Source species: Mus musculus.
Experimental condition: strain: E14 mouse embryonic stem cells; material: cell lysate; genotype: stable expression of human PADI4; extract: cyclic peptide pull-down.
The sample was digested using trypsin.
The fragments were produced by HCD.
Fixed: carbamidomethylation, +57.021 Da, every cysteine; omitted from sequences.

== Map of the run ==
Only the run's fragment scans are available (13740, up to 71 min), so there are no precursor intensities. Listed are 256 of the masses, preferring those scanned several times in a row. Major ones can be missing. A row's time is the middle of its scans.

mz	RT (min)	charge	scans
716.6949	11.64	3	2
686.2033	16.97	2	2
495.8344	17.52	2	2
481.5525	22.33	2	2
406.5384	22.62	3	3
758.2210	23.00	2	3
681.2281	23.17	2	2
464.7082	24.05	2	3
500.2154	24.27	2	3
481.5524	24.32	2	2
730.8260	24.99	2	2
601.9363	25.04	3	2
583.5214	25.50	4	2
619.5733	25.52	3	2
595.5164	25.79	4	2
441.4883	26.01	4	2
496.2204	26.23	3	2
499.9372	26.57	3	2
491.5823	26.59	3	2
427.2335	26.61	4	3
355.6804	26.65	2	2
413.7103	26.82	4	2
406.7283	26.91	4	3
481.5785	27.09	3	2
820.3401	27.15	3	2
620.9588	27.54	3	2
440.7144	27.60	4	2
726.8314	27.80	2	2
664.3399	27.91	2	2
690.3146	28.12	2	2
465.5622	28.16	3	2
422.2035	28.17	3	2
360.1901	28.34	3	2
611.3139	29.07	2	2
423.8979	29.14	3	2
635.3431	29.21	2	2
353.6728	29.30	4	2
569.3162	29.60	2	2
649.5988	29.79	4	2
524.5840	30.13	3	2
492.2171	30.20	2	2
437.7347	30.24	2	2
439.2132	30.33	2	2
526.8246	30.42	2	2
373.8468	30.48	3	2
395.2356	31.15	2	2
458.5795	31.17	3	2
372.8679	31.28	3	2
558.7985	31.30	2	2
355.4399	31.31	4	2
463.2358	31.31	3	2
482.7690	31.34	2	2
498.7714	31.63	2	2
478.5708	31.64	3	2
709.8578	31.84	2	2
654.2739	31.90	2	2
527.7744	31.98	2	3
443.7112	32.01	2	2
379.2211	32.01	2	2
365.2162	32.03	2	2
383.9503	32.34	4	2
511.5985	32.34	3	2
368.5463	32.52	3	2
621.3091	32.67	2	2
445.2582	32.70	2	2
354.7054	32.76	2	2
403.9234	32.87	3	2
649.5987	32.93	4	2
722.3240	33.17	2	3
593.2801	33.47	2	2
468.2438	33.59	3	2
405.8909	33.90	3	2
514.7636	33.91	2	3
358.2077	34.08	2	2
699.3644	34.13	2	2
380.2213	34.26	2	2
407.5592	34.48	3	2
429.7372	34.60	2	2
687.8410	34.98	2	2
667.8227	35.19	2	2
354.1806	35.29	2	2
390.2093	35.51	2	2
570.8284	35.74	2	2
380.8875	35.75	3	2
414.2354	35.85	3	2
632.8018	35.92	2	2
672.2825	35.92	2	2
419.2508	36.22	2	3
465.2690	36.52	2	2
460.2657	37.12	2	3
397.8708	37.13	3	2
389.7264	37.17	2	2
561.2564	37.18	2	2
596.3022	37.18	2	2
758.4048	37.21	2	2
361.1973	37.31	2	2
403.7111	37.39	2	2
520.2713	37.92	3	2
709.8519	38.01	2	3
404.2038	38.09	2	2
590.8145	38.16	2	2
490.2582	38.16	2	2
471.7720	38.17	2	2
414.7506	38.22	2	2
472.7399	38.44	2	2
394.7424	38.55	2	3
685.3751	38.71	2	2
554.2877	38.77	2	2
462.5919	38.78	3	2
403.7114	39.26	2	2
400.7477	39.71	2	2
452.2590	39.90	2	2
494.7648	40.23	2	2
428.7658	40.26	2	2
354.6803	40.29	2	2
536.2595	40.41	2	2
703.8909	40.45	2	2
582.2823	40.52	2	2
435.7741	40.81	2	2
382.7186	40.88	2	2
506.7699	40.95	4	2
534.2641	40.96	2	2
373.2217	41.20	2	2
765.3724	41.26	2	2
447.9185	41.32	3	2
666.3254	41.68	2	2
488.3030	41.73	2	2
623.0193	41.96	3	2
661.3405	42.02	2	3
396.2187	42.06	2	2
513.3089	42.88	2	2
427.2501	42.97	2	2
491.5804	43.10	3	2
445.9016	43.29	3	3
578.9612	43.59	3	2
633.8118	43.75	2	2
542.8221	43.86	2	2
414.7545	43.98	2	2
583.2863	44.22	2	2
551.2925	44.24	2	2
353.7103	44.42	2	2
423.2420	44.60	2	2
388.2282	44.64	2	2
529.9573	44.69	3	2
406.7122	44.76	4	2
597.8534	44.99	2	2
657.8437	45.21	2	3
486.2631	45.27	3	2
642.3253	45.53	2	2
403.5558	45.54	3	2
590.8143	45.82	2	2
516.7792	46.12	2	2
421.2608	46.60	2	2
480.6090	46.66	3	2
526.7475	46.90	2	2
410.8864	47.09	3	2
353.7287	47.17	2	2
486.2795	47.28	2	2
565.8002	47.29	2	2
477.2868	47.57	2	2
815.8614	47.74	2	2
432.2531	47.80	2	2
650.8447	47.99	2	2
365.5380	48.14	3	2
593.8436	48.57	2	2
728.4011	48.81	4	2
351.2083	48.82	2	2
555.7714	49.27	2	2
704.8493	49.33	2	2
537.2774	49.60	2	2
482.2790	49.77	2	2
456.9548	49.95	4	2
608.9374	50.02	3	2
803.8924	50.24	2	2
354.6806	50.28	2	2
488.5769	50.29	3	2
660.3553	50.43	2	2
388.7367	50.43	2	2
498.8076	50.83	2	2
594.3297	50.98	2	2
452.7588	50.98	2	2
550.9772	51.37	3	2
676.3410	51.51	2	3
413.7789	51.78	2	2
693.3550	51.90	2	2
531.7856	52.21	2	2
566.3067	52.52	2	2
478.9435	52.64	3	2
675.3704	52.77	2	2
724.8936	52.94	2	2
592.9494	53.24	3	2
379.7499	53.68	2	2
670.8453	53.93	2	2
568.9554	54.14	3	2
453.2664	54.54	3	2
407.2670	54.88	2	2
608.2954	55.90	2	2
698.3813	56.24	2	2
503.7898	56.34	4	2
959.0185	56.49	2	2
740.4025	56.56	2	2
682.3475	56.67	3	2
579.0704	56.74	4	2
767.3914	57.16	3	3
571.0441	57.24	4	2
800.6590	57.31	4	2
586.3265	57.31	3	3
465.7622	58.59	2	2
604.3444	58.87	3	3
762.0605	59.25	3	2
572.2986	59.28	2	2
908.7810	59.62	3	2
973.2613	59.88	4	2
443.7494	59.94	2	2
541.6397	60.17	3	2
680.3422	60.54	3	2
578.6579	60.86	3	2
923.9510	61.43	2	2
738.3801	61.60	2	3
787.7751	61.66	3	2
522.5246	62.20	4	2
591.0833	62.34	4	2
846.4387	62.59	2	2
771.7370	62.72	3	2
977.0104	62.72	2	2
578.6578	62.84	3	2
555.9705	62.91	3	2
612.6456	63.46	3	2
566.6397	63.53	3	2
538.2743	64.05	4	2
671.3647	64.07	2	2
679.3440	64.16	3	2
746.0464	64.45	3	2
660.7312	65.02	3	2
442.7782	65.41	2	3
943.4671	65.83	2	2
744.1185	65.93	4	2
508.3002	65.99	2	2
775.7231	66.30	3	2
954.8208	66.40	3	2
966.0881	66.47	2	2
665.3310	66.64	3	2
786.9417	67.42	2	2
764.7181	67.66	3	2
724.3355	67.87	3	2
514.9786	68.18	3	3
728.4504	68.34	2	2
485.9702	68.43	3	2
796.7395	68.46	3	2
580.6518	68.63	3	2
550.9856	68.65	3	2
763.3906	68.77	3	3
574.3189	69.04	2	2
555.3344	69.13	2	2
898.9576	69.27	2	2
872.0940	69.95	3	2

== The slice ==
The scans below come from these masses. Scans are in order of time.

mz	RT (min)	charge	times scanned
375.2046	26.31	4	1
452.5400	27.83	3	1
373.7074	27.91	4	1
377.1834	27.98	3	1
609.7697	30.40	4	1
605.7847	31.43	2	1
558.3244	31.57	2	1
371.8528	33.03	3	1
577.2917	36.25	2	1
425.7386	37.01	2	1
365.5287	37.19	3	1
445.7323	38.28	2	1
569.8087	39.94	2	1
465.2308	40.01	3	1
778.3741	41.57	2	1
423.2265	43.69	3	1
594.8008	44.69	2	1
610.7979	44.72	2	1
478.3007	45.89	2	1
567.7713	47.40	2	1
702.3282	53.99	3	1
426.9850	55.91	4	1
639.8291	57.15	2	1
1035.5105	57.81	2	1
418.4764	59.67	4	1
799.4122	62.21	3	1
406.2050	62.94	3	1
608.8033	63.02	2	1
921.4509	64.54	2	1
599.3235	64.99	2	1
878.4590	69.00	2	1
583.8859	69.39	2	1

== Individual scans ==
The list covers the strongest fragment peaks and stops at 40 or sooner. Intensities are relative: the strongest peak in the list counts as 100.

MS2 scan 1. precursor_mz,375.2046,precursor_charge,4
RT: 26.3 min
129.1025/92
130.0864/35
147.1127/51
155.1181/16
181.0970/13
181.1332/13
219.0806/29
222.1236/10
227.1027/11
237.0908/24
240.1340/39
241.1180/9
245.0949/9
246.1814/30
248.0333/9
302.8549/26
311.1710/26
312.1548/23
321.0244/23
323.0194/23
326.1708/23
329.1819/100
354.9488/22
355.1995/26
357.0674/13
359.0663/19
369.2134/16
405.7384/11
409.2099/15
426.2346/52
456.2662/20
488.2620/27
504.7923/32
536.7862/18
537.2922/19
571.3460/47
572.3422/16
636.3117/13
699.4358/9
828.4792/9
Peak labels:
y1-H2O 129.10
y1-NH3 130.09
y1 147.11
PE internal 227.10
b2-H2O 240.13
b2-NH3 241.12
PM[Oxidation] internal 245.09
y2 246.18
b3-H2O 311.17
b3-NH3 312.15
PEV internal 326.17
b3 329.18
EKP internal 355.20
y7-H2O^2 405.74
b4-NH3 409.21
b4 426.23
y8-CH4SO^2 456.27
y8^2 488.26
y9-CH4SO^2 504.79
y9^2 536.79
y9^2 isotope 537.29
y5 571.35
y6 699.44
y7 828.48
Potential peptides: {"KEAPPM[Oxidation]EKPEVVK": "very strong, 99%"}

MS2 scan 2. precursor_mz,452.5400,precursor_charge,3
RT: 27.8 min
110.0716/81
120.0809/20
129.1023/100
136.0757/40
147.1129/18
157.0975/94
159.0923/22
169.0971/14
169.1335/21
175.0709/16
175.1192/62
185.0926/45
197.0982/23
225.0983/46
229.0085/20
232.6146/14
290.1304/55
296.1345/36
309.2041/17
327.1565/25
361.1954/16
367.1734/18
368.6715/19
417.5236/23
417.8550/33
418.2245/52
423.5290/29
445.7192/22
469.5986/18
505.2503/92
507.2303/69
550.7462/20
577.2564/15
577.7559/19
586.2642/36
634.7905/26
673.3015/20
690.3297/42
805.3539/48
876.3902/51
Peak labels:
immonium H 110.07
a2 157.10
immonium W 159.09
PA internal 169.10
y1 175.12
b2 185.09
SH internal 225.10
ASH internal 296.13
y2 361.20
ASHA internal 367.17
y3 418.22
y12^3 423.53
y4 505.25
y9^2 507.23
y10^2 550.75
y11-H2O^2 577.26
y11-NH3^2 577.76
y11^2 586.26
y12^2 634.79
y6-NH3 673.30
y6 690.33
y7 805.35
y8 876.39
Potential peptides: {"SPASHADGQSGWR": "very strong, 99%"}

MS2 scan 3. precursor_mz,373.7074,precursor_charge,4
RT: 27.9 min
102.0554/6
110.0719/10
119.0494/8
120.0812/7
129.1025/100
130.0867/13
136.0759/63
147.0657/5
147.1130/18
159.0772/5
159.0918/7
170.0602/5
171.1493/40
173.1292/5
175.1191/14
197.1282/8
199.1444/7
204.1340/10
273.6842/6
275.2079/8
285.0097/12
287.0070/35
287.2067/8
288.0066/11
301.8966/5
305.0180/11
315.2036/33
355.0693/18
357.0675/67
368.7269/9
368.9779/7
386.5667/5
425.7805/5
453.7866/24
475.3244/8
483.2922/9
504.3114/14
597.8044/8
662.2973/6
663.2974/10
Peak labels:
immonium E 102.06
y1-H2O 129.10
y1-NH3 130.09
y1 147.11
a2 171.15
b2 199.14
y5^2 273.68
y2 275.21
y4 475.32
y10^2 597.80
Potential peptides: {"VVVKEEM[Oxidation]DASIKK": "very strong, 99%"}

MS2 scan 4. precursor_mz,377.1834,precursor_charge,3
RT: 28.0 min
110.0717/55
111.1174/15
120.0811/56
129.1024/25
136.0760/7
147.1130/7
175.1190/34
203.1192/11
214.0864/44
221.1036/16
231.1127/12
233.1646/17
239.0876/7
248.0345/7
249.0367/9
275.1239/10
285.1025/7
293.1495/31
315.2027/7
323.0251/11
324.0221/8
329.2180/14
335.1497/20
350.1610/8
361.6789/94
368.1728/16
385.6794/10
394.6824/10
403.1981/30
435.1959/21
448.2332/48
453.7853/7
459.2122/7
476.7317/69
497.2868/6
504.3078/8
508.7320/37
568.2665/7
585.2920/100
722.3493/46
Peak labels:
immonium H 110.07
immonium F 120.08
y1 175.12
a2 233.16
HH internal 275.12
M[Oxidation]H internal 285.10
y4^2 293.15
y2 335.15
y5^2 361.68
y6-CH4SO^2 403.20
y6^2 435.20
y3 448.23
y7-CH4SO^2 476.73
y7^2 508.73
y4-NH3 568.27
y4 585.29
y5 722.35
Potential peptides: {"IFM[Oxidation]HHLCR": "very strong, 99%"}

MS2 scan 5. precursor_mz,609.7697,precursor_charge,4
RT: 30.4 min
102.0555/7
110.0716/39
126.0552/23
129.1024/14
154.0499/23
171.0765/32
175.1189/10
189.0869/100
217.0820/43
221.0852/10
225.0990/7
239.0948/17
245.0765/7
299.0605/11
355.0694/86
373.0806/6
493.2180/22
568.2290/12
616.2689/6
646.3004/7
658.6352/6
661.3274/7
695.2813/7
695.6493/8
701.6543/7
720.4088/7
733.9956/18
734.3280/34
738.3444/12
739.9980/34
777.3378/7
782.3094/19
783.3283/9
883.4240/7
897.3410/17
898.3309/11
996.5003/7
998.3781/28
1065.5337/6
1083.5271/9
Peak labels:
immonium E 102.06
immonium H 110.07
y1 175.12
a2 189.09
b2 217.08
SH internal 225.10
ED internal 245.08
y4 493.22
y10^2 568.23
y18^3 658.64
y6 695.28
y19^3 701.65
y20^3 740.00
y7 782.31
y8 897.34
y9 998.38
Potential peptides: {"SEDENTRPVAISHTDSSDASCR with an M+2 precursor": "strong, 90%"}

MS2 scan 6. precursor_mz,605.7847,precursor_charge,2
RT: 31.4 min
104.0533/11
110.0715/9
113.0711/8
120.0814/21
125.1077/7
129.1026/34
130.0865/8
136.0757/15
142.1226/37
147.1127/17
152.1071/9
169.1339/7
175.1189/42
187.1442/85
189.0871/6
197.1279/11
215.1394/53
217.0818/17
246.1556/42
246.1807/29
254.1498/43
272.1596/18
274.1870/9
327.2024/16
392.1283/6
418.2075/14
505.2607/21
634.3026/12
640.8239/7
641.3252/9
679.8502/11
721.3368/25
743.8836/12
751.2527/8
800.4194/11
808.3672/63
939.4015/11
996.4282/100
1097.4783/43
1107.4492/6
Peak labels:
immonium M 104.05
y1-H2O 129.10
y1-NH3 130.09
y1 147.11
a2 187.14
SE-CO internal 189.09
b2-H2O 197.13
b2 215.14
SE internal 217.08
y2 246.18
b3-H2O 254.15
b3 272.16
y5 505.26
y6 634.30
y7 721.34
y8 808.37
y9 939.40
y10 996.43
y11 1097.48
Potential peptides: {"ITGMSSEGSDVK": "very strong, 99%"}

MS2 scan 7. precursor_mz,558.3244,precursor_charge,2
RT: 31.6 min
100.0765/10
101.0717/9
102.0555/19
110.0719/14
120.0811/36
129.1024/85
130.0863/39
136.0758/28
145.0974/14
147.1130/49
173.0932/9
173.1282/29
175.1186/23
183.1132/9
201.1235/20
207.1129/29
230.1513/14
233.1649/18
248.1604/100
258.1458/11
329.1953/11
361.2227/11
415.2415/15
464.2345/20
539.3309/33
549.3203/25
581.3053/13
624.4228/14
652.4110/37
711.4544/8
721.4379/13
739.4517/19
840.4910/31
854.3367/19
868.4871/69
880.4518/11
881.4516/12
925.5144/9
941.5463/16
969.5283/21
Peak labels:
immonium E 102.06
y1-H2O 129.10
y1-NH3 130.09
AT-CO internal 145.10
y1 147.11
AT internal 173.09
LS-CO internal 173.13
LS-H2O internal 183.11
LS internal 201.12
y2-H2O 230.15
y2 248.16
b3 329.20
b7-H2O^2 361.22
y4 464.23
b5 539.33
precursor-H2O^2 549.32
a6 624.42
b6 652.41
a7 711.45
b7-H2O 721.44
b7 739.45
a8 840.49
b8 868.49
a9 941.55
b9 969.53
Potential peptides: {"RATPILSETK": "very strong, 99%"}

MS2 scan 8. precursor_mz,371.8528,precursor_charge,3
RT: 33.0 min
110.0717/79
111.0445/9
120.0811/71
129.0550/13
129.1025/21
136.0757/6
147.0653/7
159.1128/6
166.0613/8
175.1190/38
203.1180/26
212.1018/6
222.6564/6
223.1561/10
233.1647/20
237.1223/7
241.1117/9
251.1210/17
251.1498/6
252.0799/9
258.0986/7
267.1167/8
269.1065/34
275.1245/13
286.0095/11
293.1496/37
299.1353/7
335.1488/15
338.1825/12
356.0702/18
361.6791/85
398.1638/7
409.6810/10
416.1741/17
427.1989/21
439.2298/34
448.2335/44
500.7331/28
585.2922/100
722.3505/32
Compared with scan 4, this peptide measures about 15.99 Da lighter. The peaks in common include that scan's y1, y2, y3, y4, y4^2, y5 and y5^2. Shifted by that mass, divided by the ion's charge: scan 4's y6^2 to 427.20, y7^2 to 500.73.
Peak labels:
immonium H 110.07
immonium F 120.08
y1 175.12
HL-CO internal 223.16
a2 233.16
MH-CO internal 241.11
HL internal 251.15
MH internal 269.11
HH internal 275.12
y4^2 293.15
y2 335.15
y5^2 361.68
FMH internal 416.17
y6^2 427.20
y3 448.23
y7^2 500.73
y4 585.29
y5 722.35
Potential peptides: {"IFMHHLCR": "very strong, 99%"}

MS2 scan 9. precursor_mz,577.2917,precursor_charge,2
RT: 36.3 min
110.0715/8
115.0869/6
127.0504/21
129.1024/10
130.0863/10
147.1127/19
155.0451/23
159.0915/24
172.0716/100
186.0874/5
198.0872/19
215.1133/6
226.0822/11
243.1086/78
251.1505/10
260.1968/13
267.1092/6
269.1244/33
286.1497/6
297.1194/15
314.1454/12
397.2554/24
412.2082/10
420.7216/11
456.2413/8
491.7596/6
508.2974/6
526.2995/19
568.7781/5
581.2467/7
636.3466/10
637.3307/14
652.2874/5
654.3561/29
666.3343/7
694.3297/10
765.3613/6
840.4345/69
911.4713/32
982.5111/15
Peak labels:
immonium H 110.07
y1-H2O 129.10
y1-NH3 130.09
y1 147.11
b2-NH3 155.05
immonium W 159.09
b2 172.07
NA internal 186.09
a3 215.11
b3-NH3 226.08
b3 243.11
HL internal 251.15
y2 260.20
EH internal 267.11
a4 286.15
b4-NH3 297.12
b4 314.15
y3 397.26
y6-NH3^2 412.21
y6^2 420.72
y7^2 456.24
y8^2 491.76
y4 526.30
precursor-NH3^2 568.78
WQEH internal 581.25
y5-H2O 636.35
y5-NH3 637.33
y5 654.36
y6 840.43
y7 911.47
y8 982.51
Potential peptides: {"GNAAWQEHLK": "very strong, 99%"}

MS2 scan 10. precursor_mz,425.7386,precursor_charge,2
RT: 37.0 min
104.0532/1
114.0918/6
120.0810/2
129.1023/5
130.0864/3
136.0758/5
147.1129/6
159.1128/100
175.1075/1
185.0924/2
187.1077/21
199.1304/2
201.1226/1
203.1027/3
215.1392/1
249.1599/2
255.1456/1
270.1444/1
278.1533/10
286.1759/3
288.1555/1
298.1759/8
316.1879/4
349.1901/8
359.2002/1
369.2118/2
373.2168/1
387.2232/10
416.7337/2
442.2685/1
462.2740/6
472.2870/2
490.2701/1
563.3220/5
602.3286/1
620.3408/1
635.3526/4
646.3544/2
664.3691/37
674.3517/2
Peak labels:
immonium M 104.05
y1-H2O 129.10
y1-NH3 130.09
y1 147.11
a2 159.11
b2 187.11
SL internal 201.12
b4-H2O 369.21
y7-H2O^2 373.22
b4 387.22
precursor-H2O^2 416.73
y6-H2O 646.35
y6 664.37
Potential peptides: {"SVSLLM[Oxidation]GK": "very weak, 30%"}

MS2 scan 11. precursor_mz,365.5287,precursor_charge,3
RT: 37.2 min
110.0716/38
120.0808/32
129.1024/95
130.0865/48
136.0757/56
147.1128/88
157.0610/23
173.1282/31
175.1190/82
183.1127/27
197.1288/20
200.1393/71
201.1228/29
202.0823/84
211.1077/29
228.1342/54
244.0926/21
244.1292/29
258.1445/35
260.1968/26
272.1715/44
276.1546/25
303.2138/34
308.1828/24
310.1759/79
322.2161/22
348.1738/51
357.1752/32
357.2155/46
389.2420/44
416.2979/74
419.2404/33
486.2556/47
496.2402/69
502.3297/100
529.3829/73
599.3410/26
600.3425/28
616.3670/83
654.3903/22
Peak labels:
y1-H2O 129.10
y1-NH3 130.09
immonium Y 136.08
y1 147.11
y3-H2O^2 211.11
b2 244.13
y2 310.18
b3 357.22
b4 486.26
y4 496.24
b5 599.34
Potential peptides: {"KDLEIGEYK": "very strong, 99%"}

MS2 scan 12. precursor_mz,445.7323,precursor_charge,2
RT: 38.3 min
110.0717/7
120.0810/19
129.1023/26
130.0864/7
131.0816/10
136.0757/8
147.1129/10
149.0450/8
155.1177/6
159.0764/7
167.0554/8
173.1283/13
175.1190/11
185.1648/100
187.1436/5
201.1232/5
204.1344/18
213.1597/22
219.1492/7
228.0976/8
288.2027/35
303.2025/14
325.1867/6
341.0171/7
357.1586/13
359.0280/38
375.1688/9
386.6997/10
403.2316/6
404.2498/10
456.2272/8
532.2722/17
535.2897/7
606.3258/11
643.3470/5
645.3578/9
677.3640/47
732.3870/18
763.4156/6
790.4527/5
Peak labels:
a2 131.08
b2 159.08
y1 175.12
b3-H2O 228.10
y2 288.20
y3 403.23
y4 532.27
y5 645.36
y6 732.39
Potential peptides: {"ASSLEDLR": "very strong, 99%"}
Probably co-isolated: VIAAMTVGK, charge 2, m/z 445.26; its peaks: y1 147.11, y2 204.13, b2 213.16, y3 303.20, y4 404.25, y5 535.29, y6 606.33, y7 677.36, y8 790.45

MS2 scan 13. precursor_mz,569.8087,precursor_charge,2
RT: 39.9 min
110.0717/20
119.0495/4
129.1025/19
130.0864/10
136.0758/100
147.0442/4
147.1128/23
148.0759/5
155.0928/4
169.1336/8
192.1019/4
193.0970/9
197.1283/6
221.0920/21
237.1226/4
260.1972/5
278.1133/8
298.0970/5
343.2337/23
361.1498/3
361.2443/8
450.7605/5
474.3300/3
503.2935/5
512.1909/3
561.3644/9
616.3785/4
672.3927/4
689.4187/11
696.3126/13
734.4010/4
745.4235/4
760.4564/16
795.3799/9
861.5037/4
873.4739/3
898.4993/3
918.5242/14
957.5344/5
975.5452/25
Peak labels:
y1-H2O 129.10
y1-NH3 130.09
immonium Y 136.08
y1 147.11
a2 193.10
b2 221.09
y2 260.20
b3 278.11
y3-H2O 343.23
b4-H2O 361.15
y3 361.24
y9-H2O^2 450.76
y4 474.33
y5 561.36
y6-NH3 672.39
y6 689.42
y7 760.46
y8 861.50
y9 918.52
y10-H2O 957.53
y10 975.55
Potential peptides: {"YGGTAQSLTLK": "very strong, 99%"}

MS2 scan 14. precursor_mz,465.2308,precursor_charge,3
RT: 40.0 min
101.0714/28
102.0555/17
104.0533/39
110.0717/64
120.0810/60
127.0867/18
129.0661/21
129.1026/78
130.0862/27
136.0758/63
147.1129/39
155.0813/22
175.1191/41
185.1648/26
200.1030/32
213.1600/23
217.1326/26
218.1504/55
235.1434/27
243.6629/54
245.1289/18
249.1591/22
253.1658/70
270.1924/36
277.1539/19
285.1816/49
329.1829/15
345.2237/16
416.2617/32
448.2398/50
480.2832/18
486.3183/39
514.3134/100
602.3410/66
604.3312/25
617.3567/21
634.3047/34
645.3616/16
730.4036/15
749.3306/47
Peak labels:
immonium E 102.06
immonium M 104.05
immonium F 120.08
b2-NH3^2 127.09
y1-H2O 129.10
y1-NH3 130.09
y1 147.11
b3-H2O^2 175.12
PF-CO internal 217.13
y2 218.15
PF internal 245.13
b2-NH3 253.17
b2 270.19
y3-H2O 329.18
y4 448.24
a4 486.32
b4 514.31
y6 634.30
y7 749.33
Potential peptides: {"LRPFMDGETEAK": "very strong, 99%"}

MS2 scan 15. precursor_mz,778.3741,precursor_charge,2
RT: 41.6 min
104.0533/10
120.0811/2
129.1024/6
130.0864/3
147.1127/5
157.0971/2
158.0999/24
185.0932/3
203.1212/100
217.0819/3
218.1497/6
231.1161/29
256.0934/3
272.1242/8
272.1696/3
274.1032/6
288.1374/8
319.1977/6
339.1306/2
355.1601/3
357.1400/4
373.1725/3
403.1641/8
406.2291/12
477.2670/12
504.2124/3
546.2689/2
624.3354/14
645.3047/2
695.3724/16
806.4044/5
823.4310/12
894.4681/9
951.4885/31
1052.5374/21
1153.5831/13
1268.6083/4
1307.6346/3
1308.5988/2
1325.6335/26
Peak labels:
immonium M 104.05
immonium F 120.08
y1-H2O 129.10
y1-NH3 130.09
y1 147.11
VG internal 157.10
a2 203.12
DT internal 217.08
y2 218.15
b2 231.12
GDT-H2O internal 256.09
VGD internal 272.12
GDT internal 274.10
b3 288.14
y3 319.20
VGDT internal 373.17
b4 403.16
y4 406.23
y5 477.27
b5 504.21
y6 624.34
y7 695.37
y8-NH3 806.40
y8 823.43
y9 894.47
y10 951.49
y11 1052.54
y12 1153.58
y13 1268.61
y14-NH3 1308.60
y14 1325.63
Potential peptides: {"MVGDTTGAQAFASTAK": "very strong, 99%"}

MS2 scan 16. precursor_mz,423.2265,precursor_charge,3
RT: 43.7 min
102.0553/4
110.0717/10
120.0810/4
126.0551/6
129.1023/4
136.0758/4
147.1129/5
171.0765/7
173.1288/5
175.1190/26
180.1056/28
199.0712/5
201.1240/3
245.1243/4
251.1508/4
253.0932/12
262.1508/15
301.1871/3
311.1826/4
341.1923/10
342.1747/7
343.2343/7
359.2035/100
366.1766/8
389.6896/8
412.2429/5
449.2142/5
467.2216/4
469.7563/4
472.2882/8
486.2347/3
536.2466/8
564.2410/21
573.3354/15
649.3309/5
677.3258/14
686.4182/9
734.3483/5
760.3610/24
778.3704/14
Peak labels:
a1 102.06
immonium H 110.07
SI-CO internal 173.13
y1 175.12
y3^2 180.11
b2-H2O 199.07
SI internal 201.12
y2-NH3 245.12
HL internal 251.15
DH internal 253.09
y2 262.15
y3-H2O 341.19
y3-NH3 342.17
y3 359.20
IDH internal 366.18
b7-H2O^2 389.69
y7^2 412.24
DHLT internal 467.22
y8^2 469.76
y4 472.29
b5-H2O 564.24
y5 573.34
b6-H2O 677.33
y6 686.42
b7-H2O 778.37
Potential peptides: {"ESIDHLTIPSR": "very strong, 99%"}

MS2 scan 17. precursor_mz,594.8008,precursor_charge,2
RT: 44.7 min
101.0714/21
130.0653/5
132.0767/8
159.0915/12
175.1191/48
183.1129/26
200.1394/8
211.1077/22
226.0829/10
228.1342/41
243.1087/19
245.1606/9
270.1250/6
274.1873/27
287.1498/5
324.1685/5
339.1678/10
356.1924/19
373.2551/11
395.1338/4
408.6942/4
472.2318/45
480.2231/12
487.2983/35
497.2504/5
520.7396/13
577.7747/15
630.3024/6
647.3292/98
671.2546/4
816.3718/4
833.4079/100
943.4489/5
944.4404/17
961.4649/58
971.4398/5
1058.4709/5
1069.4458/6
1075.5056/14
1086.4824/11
Peak labels:
immonium Q 101.07
immonium W 159.09
y1 175.12
a2 200.14
b2-NH3 211.11
b2 228.13
NQ internal 243.11
y2 274.19
y5^2 324.17
b3-NH3 339.17
b3 356.19
y3 373.26
y6-NH3^2 408.69
y4 487.30
y5-NH3 630.30
y5 647.33
y6 833.41
y7-NH3 944.44
y7 961.46
y8 1075.51
Potential peptides: {"LNQWCNVVR": "very strong, 99%"}

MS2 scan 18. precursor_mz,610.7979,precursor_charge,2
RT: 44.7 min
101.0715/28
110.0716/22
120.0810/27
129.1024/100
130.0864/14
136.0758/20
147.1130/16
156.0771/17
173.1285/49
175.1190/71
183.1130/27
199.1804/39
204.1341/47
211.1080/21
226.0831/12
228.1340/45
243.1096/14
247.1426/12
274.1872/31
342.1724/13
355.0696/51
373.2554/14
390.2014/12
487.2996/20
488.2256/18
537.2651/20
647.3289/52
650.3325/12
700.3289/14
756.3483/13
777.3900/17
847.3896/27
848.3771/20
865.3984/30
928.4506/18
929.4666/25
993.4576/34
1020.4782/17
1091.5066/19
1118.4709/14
Compared with scan 17, this peptide measures about 31.99 Da heavier. Recurring here: scan 17's b2, y1, y2, y3, y4 and y5. Moved by the same mass: scan 17's y6 to 865.40, y7 to 993.46.
Peak labels:
immonium Q 101.07
y1 175.12
b2-NH3 211.11
b2 228.13
y2 274.19
y3 373.26
y4 487.30
y5 647.33
y6-NH3 848.38
y6 865.40
y7 993.46
Potential peptides: {"LNQW[Dioxidation]CNVVR": "strong, 90%"}

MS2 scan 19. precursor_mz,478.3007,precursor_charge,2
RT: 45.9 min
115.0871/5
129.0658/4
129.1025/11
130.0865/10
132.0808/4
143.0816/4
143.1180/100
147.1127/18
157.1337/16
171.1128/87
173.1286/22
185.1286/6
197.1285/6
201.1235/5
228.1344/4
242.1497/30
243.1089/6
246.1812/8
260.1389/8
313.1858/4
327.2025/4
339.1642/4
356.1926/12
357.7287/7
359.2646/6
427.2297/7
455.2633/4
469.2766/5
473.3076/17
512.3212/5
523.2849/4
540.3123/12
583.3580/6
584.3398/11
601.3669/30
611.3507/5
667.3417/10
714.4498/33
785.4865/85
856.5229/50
Peak labels:
AA-CO internal 115.09
y1-H2O 129.10
y1-NH3 130.09
AA internal 143.08
a2 143.12
y1 147.11
AL-CO internal 157.13
b2 171.11
AL internal 185.13
NL internal 228.13
b3 242.15
QN internal 243.11
y2 246.18
ALQ internal 313.19
NLV internal 327.20
LQN internal 356.19
y6^2 357.73
y3 359.26
ALQN internal 427.23
QNLV internal 455.26
LQNL internal 469.28
y4 473.31
y5-NH3 584.34
y5 601.37
y6 714.45
y7 785.49
y8 856.52
Potential peptides: {"VAALQNLVK": "very strong, 99%"}

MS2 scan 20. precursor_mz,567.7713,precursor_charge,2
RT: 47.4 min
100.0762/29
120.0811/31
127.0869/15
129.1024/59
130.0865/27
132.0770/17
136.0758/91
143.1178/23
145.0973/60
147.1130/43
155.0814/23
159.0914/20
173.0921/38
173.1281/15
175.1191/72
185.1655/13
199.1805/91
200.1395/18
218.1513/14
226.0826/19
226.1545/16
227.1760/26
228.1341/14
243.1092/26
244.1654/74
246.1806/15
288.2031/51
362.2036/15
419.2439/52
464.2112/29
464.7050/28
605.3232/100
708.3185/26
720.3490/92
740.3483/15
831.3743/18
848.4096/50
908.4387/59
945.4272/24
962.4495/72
Peak labels:
a2 145.10
b2-H2O 155.08
immonium W 159.09
b2 173.09
y1 175.12
NQ internal 243.11
y2 288.20
y3 419.24
y4 605.32
y5 720.35
y6-NH3 831.37
y6 848.41
y7-NH3 945.43
y7 962.45
Potential peptides: {"ATNQDWMLR": "very strong, 99%"}

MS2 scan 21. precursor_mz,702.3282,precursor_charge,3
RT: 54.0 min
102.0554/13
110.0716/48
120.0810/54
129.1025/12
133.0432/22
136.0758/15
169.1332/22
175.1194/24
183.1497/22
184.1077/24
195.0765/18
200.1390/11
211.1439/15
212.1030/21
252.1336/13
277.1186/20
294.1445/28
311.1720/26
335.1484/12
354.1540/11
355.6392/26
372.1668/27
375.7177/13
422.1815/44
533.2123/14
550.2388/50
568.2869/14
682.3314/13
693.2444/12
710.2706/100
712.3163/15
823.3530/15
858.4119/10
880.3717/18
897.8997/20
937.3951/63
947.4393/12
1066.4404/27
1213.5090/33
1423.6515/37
Peak labels:
immonium E 102.06
immonium H 110.07
immonium F 120.08
immonium C(cam) 133.04
y1 175.12
PL-CO internal 183.15
a2 184.11
b2-NH3 195.08
PL internal 211.14
b2 212.10
FE internal 277.12
b3-NH3 294.14
b3 311.17
y2 335.15
SFH-H2O internal 354.15
y5^2 355.64
SFH internal 372.17
y3 422.18
y4-NH3 533.21
y4 550.24
PVSFH internal 568.29
b6 682.33
y5-NH3 693.24
y5 710.27
y12^2 712.32
y6 823.35
y7 880.37
y15^2 897.90
y8 937.40
y16^2 947.44
y9 1066.44
y10 1213.51
y12 1423.65
Potential peptides: {"NPVSFHPLFEGGLCQSCR": "very strong, 99%"}

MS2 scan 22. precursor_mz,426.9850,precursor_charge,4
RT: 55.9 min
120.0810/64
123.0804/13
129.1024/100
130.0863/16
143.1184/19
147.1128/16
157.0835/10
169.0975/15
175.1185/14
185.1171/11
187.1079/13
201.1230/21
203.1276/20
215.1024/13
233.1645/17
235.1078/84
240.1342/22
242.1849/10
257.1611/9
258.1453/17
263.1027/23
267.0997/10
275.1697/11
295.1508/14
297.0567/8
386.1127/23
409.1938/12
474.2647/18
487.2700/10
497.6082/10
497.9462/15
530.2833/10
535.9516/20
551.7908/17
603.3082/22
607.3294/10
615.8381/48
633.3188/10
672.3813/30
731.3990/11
Peak labels:
immonium F 120.08
y1-H2O 129.10
y1-NH3 130.09
y1 147.11
a2 187.11
b2 215.10
DF-CO internal 235.11
LK internal 242.18
y2-H2O 257.16
y2-NH3 258.15
DF internal 263.10
y2 275.17
y4 474.26
y8^2 487.27
y12^3 497.61
y12^3 isotope 497.95
y13^3 535.95
y9^2 551.79
y5 603.31
b10-H2O^2 607.33
y10^2 615.84
y11^2 672.38
y6 731.40
Potential peptides: {"VDFLKEIEKEAQQK": "very strong, 99%"}

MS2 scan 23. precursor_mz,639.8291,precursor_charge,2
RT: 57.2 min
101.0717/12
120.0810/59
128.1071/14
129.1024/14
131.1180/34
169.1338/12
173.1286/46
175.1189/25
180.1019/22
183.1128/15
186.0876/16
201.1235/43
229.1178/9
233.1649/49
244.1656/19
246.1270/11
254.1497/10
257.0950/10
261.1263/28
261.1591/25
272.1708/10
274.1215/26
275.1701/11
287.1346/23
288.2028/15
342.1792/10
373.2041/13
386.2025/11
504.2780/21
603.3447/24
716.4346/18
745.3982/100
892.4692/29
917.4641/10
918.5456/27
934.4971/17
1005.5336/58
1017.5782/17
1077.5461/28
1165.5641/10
Peak labels:
y1 175.12
a2 246.13
b2 274.12
y2 288.20
y4 504.28
y5 603.34
y6 716.43
y7-NH3 917.46
y7 934.50
y8 1005.53
y9 1165.56
Potential peptides: {"LCAW[Dioxidation]LVSELR": "strong, 90%"}

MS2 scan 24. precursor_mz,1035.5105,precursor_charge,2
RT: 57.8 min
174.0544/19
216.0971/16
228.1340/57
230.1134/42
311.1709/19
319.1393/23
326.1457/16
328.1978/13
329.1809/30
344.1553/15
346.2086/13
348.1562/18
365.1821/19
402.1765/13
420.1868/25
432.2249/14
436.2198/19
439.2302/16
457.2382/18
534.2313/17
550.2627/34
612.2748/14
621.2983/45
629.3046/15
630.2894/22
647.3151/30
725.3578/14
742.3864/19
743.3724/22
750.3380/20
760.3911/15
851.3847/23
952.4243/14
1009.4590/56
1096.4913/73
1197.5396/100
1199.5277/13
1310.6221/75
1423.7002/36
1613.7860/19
Peak labels: nothing assigned
Potential peptides: not identified

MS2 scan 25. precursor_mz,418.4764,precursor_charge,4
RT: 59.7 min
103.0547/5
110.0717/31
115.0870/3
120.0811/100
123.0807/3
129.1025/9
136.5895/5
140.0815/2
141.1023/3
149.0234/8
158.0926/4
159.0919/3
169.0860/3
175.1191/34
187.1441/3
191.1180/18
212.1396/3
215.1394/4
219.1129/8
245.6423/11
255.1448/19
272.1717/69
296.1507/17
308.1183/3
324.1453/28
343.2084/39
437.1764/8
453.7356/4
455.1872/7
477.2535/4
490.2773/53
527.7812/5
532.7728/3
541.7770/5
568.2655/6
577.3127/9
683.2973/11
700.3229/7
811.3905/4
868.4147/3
Peak labels:
immonium H 110.07
immonium F 120.08
y2^2 136.59
y1-NH3 158.09
immonium W 159.09
y1 175.12
LT-CO internal 187.14
FA-CO internal 191.12
LT internal 215.14
FA internal 219.11
y4^2 245.64
y2-NH3 255.14
y2 272.17
a2 296.15
b2 324.15
y3 343.21
b3-H2O 437.18
b7-H2O^2 453.74
b3 455.19
y4 490.28
b9-H2O^2 532.77
b9^2 541.78
b4 568.27
b5 683.30
b6 811.39
Potential peptides: {"HWMLDKLTGVFAPR": "very strong, 99%"}

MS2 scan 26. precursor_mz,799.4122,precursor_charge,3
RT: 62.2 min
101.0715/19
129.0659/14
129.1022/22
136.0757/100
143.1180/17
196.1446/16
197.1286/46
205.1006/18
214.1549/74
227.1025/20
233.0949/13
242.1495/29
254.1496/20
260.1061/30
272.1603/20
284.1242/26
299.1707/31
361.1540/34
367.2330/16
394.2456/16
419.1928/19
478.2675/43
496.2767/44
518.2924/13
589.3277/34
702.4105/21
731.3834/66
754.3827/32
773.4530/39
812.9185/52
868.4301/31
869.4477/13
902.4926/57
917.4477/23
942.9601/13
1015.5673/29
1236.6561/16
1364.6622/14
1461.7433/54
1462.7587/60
Peak labels:
a1 101.07
y1-H2O 129.10
immonium Y 136.08
TM-CO internal 205.10
a2 214.15
PE internal 227.10
TM internal 233.09
b2 242.15
GLT-H2O internal 254.15
MQ internal 260.11
GLT internal 272.16
PEG internal 284.12
b3 299.17
TMQ internal 361.15
b4-H2O 394.25
b5-NH3 496.28
y4 518.29
y5 589.33
y6 702.41
y13^2 731.38
b7-H2O 754.38
y7 773.45
y14^2 812.92
y15-NH3^2 868.43
y8 902.49
b8-H2O 917.45
y9 1015.57
y13 1461.74
y13 isotope 1462.76
Potential peptides: {"QLGLTMQYPEGYLEALANKEK": "very strong, 99%"}

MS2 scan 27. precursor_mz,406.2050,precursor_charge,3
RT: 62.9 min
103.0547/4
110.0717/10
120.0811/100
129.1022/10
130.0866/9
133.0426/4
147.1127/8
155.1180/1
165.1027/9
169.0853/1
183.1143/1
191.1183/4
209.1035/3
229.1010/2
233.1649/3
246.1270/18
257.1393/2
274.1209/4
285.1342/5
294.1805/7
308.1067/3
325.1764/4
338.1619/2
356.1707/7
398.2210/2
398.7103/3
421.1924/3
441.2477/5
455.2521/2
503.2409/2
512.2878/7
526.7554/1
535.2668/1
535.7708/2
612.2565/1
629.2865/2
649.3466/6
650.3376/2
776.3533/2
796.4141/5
Peak labels:
immonium H 110.07
immonium F 120.08
y1-H2O 129.10
y1-NH3 130.09
immonium C(cam) 133.04
y1 147.11
HA internal 209.10
CL-CO internal 246.13
FH-CO internal 257.14
CL internal 274.12
FH internal 285.13
y2 294.18
b2 308.11
y5^2 325.18
FHA internal 356.17
LFH internal 398.22
y6^2 398.71
b3 421.19
y3 441.25
y7^2 455.25
FHAF internal 503.24
y4 512.29
y8-NH3^2 526.76
y8^2 535.27
y8^2 isotope 535.77
y5 649.35
b6 776.35
y6 796.41
Potential peptides: {"FCLFHAFFK": "very strong, 99%"}

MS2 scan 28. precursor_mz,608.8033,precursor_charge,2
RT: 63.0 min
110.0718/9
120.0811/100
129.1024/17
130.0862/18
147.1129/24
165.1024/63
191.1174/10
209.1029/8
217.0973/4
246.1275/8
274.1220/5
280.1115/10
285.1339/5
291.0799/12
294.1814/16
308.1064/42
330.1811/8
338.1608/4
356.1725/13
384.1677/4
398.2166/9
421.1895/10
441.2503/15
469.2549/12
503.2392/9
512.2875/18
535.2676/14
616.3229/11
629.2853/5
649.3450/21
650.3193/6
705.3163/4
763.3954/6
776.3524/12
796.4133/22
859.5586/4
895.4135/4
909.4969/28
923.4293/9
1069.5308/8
The same neutral mass as scan 27, at another charge and at about the same time. Shared peaks include scan 27's b6, y1, y2, y3, y4, y5, y6 and y8^2.
Peak labels:
immonium H 110.07
immonium F 120.08
y1-H2O 129.10
y1-NH3 130.09
y1 147.11
HA internal 209.10
CL-CO internal 246.13
CL internal 274.12
a2 280.11
FH internal 285.13
y2 294.18
b2 308.11
FHA internal 356.17
LFH internal 398.22
b3 421.19
y3 441.25
LFHA internal 469.25
FHAF internal 503.24
y4 512.29
y8^2 535.27
y5 649.35
b5 705.32
b6 776.35
y6 796.41
y7 909.50
b7 923.43
y8 1069.53
Potential peptides: {"FCLFHAFFK": "very strong, 99%"}

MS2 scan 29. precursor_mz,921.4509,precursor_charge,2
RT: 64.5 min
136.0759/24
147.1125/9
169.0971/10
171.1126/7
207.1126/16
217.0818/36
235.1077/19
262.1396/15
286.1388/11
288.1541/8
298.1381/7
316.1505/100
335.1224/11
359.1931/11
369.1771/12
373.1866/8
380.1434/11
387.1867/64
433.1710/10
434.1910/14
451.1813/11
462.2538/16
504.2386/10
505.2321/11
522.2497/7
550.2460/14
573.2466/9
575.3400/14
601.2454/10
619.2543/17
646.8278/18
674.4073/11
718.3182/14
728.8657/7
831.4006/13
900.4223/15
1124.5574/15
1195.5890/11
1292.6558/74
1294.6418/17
Peak labels:
immonium Y 136.08
y1 147.11
PA internal 169.10
VA internal 171.11
AY-CO internal 207.11
b2 217.08
AY internal 235.11
y2 262.14
DVA internal 286.14
a3 288.15
b3-H2O 298.14
b3 316.15
a4 359.19
b4-H2O 369.18
PAGF internal 373.19
b4 387.19
y4 462.25
b5 550.25
y5 575.34
PAGFMD internal 619.25
y12^2 646.83
y6 674.41
y10 1124.56
y11 1195.59
y12 1292.66
Potential peptides: {"TDVAYPAGFMDVISIDK": "very strong, 99%"}

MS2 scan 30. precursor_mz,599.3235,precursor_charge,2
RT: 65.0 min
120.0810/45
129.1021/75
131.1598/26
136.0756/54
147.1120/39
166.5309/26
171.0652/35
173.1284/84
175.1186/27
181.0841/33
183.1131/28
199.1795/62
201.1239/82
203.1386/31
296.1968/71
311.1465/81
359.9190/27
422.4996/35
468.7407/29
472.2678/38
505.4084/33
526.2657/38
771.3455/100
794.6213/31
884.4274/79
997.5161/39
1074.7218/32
Peak labels:
immonium F 120.08
y1-H2O 129.10
y1 147.11
a2 173.13
b2-H2O 183.11
b2 201.12
b3-H2O 296.20
y4 526.27
y6 771.35
y7 884.43
y8 997.52
Potential peptides: {"LSLLNMTFMK": "very strong, 99%"}

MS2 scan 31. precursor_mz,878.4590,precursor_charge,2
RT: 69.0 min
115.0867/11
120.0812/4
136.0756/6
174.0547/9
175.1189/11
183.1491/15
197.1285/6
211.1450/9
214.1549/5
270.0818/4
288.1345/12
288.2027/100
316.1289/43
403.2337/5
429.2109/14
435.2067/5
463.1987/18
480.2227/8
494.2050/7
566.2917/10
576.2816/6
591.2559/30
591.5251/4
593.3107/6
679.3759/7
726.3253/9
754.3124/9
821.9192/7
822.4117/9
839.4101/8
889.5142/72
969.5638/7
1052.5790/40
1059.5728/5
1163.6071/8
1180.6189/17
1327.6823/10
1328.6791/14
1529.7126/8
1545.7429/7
Peak labels: nothing assigned
Potential peptides: no reliable match

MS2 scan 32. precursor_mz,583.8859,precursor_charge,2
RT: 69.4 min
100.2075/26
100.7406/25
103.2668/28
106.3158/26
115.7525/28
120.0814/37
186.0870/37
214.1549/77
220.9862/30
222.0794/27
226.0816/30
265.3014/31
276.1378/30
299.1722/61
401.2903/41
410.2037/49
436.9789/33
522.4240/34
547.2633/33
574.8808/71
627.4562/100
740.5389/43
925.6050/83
Peak labels:
GQ internal 186.09
a2 214.15
b3 299.17
y3 401.29
b4-NH3 410.20
precursor-H2O^2 574.88
y5 627.46
y6 740.54
Potential peptides: {"QLGQLLLLLR": "very strong, 99%"}

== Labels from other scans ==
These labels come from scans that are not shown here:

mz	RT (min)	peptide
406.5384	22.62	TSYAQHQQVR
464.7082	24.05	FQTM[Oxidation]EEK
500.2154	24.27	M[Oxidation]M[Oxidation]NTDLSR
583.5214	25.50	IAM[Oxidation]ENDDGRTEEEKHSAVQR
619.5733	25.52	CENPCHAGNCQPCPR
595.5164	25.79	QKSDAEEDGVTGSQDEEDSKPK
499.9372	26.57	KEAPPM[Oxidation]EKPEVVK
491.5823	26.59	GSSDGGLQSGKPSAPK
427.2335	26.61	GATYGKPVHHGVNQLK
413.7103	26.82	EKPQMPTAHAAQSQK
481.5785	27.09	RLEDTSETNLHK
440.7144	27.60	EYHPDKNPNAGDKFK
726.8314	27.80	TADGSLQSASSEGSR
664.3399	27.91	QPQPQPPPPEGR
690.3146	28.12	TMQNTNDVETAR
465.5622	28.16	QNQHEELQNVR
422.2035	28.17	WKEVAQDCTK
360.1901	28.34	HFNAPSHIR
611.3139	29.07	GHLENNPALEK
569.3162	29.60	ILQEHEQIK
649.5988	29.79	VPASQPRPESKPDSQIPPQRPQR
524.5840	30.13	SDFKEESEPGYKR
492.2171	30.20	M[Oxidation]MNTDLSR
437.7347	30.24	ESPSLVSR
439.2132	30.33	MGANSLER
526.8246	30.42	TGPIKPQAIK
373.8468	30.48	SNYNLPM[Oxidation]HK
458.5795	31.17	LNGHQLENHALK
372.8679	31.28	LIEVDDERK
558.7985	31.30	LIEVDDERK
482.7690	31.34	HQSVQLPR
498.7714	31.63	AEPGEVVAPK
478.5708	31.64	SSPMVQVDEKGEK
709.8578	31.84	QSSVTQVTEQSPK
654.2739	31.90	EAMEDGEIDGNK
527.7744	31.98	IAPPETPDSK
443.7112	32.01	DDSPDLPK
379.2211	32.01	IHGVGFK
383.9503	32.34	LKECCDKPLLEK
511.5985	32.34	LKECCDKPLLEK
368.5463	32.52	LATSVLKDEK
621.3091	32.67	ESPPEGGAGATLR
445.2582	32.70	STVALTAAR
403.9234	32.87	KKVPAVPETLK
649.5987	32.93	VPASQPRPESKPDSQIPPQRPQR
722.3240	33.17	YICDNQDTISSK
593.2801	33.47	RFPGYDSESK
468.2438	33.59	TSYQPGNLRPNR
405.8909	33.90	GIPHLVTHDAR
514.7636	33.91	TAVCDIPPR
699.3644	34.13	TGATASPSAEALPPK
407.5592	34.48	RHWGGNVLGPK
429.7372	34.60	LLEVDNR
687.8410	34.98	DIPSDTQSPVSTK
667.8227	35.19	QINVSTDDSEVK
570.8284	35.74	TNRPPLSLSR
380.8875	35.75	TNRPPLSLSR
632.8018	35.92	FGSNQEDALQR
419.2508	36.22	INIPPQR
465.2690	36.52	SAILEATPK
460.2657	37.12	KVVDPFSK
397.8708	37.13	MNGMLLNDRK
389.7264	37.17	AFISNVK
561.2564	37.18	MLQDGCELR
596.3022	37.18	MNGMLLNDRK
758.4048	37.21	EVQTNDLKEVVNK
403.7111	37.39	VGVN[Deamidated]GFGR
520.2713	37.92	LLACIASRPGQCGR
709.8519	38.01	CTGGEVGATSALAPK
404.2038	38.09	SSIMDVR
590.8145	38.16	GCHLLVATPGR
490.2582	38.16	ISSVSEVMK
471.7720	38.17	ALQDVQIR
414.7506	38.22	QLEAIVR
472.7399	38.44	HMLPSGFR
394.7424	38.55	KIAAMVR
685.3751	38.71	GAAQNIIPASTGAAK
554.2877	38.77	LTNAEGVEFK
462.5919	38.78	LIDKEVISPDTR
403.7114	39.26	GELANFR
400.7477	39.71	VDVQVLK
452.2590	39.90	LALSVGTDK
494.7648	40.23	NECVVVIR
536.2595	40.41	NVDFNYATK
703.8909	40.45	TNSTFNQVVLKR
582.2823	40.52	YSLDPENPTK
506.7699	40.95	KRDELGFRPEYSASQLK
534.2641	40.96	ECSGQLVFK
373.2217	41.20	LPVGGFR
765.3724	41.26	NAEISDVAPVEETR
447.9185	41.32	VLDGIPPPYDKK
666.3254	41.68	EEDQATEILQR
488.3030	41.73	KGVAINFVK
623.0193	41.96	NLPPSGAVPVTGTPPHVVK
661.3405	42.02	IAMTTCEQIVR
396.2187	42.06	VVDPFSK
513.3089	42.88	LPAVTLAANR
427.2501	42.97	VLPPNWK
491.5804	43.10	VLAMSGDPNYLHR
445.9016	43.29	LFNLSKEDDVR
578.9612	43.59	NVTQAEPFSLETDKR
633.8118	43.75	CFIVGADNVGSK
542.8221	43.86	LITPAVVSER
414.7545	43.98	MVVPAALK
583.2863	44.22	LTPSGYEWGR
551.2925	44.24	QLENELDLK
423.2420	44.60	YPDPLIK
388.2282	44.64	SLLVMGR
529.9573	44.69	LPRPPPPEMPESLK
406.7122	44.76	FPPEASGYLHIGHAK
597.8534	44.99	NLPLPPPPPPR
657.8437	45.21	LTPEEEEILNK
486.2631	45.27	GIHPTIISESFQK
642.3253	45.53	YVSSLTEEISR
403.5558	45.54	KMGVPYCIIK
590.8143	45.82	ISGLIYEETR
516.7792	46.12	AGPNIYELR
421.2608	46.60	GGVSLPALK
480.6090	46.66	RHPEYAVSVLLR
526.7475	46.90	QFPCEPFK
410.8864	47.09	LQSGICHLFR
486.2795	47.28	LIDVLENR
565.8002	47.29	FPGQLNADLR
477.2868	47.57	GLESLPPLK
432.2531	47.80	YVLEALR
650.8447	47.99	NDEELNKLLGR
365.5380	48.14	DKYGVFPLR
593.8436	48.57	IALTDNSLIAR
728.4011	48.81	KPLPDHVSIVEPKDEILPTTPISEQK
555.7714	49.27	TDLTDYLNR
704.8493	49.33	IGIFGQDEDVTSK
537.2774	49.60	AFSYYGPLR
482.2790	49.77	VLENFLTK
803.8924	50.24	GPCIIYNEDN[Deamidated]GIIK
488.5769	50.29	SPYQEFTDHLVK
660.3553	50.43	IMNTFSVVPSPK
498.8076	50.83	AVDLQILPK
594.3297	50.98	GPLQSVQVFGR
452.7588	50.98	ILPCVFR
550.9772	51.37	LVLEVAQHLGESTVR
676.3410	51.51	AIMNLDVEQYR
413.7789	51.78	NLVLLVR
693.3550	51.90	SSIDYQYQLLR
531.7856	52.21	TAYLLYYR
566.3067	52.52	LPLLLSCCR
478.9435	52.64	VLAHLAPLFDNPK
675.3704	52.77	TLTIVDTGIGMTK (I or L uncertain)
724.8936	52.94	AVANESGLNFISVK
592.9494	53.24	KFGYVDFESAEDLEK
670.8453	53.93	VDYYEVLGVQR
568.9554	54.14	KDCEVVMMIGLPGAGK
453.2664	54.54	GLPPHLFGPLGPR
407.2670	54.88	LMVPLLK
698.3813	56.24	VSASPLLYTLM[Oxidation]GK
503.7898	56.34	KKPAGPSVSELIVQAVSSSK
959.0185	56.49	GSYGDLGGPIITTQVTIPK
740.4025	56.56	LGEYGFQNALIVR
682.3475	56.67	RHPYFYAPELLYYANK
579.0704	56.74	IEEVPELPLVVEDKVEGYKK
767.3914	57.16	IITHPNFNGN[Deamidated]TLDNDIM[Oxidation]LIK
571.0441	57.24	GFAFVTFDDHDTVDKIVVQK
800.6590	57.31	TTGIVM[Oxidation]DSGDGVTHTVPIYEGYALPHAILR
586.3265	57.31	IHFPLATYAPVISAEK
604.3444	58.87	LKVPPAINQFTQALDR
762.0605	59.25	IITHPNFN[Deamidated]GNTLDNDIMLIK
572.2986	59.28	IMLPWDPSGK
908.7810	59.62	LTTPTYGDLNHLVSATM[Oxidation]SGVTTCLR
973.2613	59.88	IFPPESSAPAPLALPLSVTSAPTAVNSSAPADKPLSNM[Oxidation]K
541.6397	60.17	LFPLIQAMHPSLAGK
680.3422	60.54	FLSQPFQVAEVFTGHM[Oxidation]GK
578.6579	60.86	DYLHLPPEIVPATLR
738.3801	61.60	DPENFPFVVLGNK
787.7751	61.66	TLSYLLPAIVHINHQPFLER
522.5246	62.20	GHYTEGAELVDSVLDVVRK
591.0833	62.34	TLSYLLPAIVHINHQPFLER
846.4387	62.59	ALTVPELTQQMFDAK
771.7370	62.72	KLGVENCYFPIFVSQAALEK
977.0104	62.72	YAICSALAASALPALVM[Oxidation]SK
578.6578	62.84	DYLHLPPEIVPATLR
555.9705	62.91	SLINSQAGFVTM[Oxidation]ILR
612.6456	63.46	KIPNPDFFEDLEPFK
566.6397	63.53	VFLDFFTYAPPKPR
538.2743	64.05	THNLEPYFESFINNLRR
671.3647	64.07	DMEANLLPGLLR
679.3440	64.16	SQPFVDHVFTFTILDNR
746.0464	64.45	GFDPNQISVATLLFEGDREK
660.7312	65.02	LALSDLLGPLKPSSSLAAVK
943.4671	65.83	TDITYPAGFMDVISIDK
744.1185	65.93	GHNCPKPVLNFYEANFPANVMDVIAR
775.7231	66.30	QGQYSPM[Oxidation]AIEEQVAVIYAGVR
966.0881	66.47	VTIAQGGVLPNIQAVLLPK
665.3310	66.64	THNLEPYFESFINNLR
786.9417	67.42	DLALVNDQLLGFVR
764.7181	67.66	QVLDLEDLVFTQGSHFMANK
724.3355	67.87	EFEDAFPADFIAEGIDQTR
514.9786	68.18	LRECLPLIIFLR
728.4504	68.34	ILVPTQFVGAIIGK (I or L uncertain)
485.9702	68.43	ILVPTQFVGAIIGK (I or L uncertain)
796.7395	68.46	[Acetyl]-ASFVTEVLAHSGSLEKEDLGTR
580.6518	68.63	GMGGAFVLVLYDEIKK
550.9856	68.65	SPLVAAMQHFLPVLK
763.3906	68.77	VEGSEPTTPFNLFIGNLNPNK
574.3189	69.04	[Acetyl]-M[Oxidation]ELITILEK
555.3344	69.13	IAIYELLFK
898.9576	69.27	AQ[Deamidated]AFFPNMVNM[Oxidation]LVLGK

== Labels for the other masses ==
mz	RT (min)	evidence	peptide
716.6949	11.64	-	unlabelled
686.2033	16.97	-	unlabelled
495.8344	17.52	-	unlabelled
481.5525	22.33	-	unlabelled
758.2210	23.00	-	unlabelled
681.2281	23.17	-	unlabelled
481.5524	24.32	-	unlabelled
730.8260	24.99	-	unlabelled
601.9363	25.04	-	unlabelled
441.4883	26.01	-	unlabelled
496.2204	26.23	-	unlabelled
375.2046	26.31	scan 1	KEAPPM[Oxidation]EKPEVVK
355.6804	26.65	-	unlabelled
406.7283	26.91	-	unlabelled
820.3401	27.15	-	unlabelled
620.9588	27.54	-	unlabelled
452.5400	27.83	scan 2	SPASHADGQSGWR
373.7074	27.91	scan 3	VVVKEEM[Oxidation]DASIKK
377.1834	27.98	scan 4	IFM[Oxidation]HHLCR
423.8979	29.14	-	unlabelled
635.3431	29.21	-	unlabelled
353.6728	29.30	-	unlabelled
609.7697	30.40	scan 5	SEDENTRPVAISHTDSSDASCR with an M+2 precursor
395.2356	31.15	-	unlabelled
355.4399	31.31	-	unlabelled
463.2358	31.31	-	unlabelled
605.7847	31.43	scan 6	ITGMSSEGSDVK
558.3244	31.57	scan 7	RATPILSETK
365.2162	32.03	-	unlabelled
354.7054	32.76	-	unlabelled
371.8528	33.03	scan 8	IFMHHLCR
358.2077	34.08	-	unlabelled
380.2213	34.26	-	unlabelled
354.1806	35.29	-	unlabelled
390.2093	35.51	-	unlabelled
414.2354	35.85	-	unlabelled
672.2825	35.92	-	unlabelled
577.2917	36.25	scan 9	GNAAWQEHLK
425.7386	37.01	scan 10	SVSLLM[Oxidation]GK (only a guess)
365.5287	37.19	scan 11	KDLEIGEYK
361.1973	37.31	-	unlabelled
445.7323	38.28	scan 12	ASSLEDLR
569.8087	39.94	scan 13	YGGTAQSLTLK
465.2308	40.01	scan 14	LRPFMDGETEAK
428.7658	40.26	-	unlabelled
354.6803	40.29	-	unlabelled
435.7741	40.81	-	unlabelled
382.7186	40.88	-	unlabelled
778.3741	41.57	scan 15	MVGDTTGAQAFASTAK
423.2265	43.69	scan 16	ESIDHLTIPSR
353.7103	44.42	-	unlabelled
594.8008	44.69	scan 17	LNQWCNVVR
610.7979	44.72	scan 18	LNQW[Dioxidation]CNVVR
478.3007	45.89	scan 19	VAALQNLVK
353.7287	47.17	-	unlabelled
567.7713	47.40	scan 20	ATNQDWMLR
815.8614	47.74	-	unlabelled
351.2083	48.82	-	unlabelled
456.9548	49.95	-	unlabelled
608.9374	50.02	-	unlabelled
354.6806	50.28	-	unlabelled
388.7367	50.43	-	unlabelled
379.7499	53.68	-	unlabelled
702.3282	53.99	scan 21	NPVSFHPLFEGGLCQSCR
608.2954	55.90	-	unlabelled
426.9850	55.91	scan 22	VDFLKEIEKEAQQK
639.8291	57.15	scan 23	LCAW[Dioxidation]LVSELR
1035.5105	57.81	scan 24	unlabelled
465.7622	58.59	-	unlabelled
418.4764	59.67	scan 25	HWMLDKLTGVFAPR
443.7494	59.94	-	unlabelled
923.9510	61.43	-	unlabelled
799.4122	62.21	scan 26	QLGLTMQYPEGYLEALANKEK
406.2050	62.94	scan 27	FCLFHAFFK
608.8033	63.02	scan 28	FCLFHAFFK
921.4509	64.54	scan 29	TDVAYPAGFMDVISIDK
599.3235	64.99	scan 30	LSLLNMTFMK
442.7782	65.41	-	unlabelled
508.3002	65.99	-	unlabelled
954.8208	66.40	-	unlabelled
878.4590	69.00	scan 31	unlabelled
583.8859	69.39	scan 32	QLGQLLLLLR
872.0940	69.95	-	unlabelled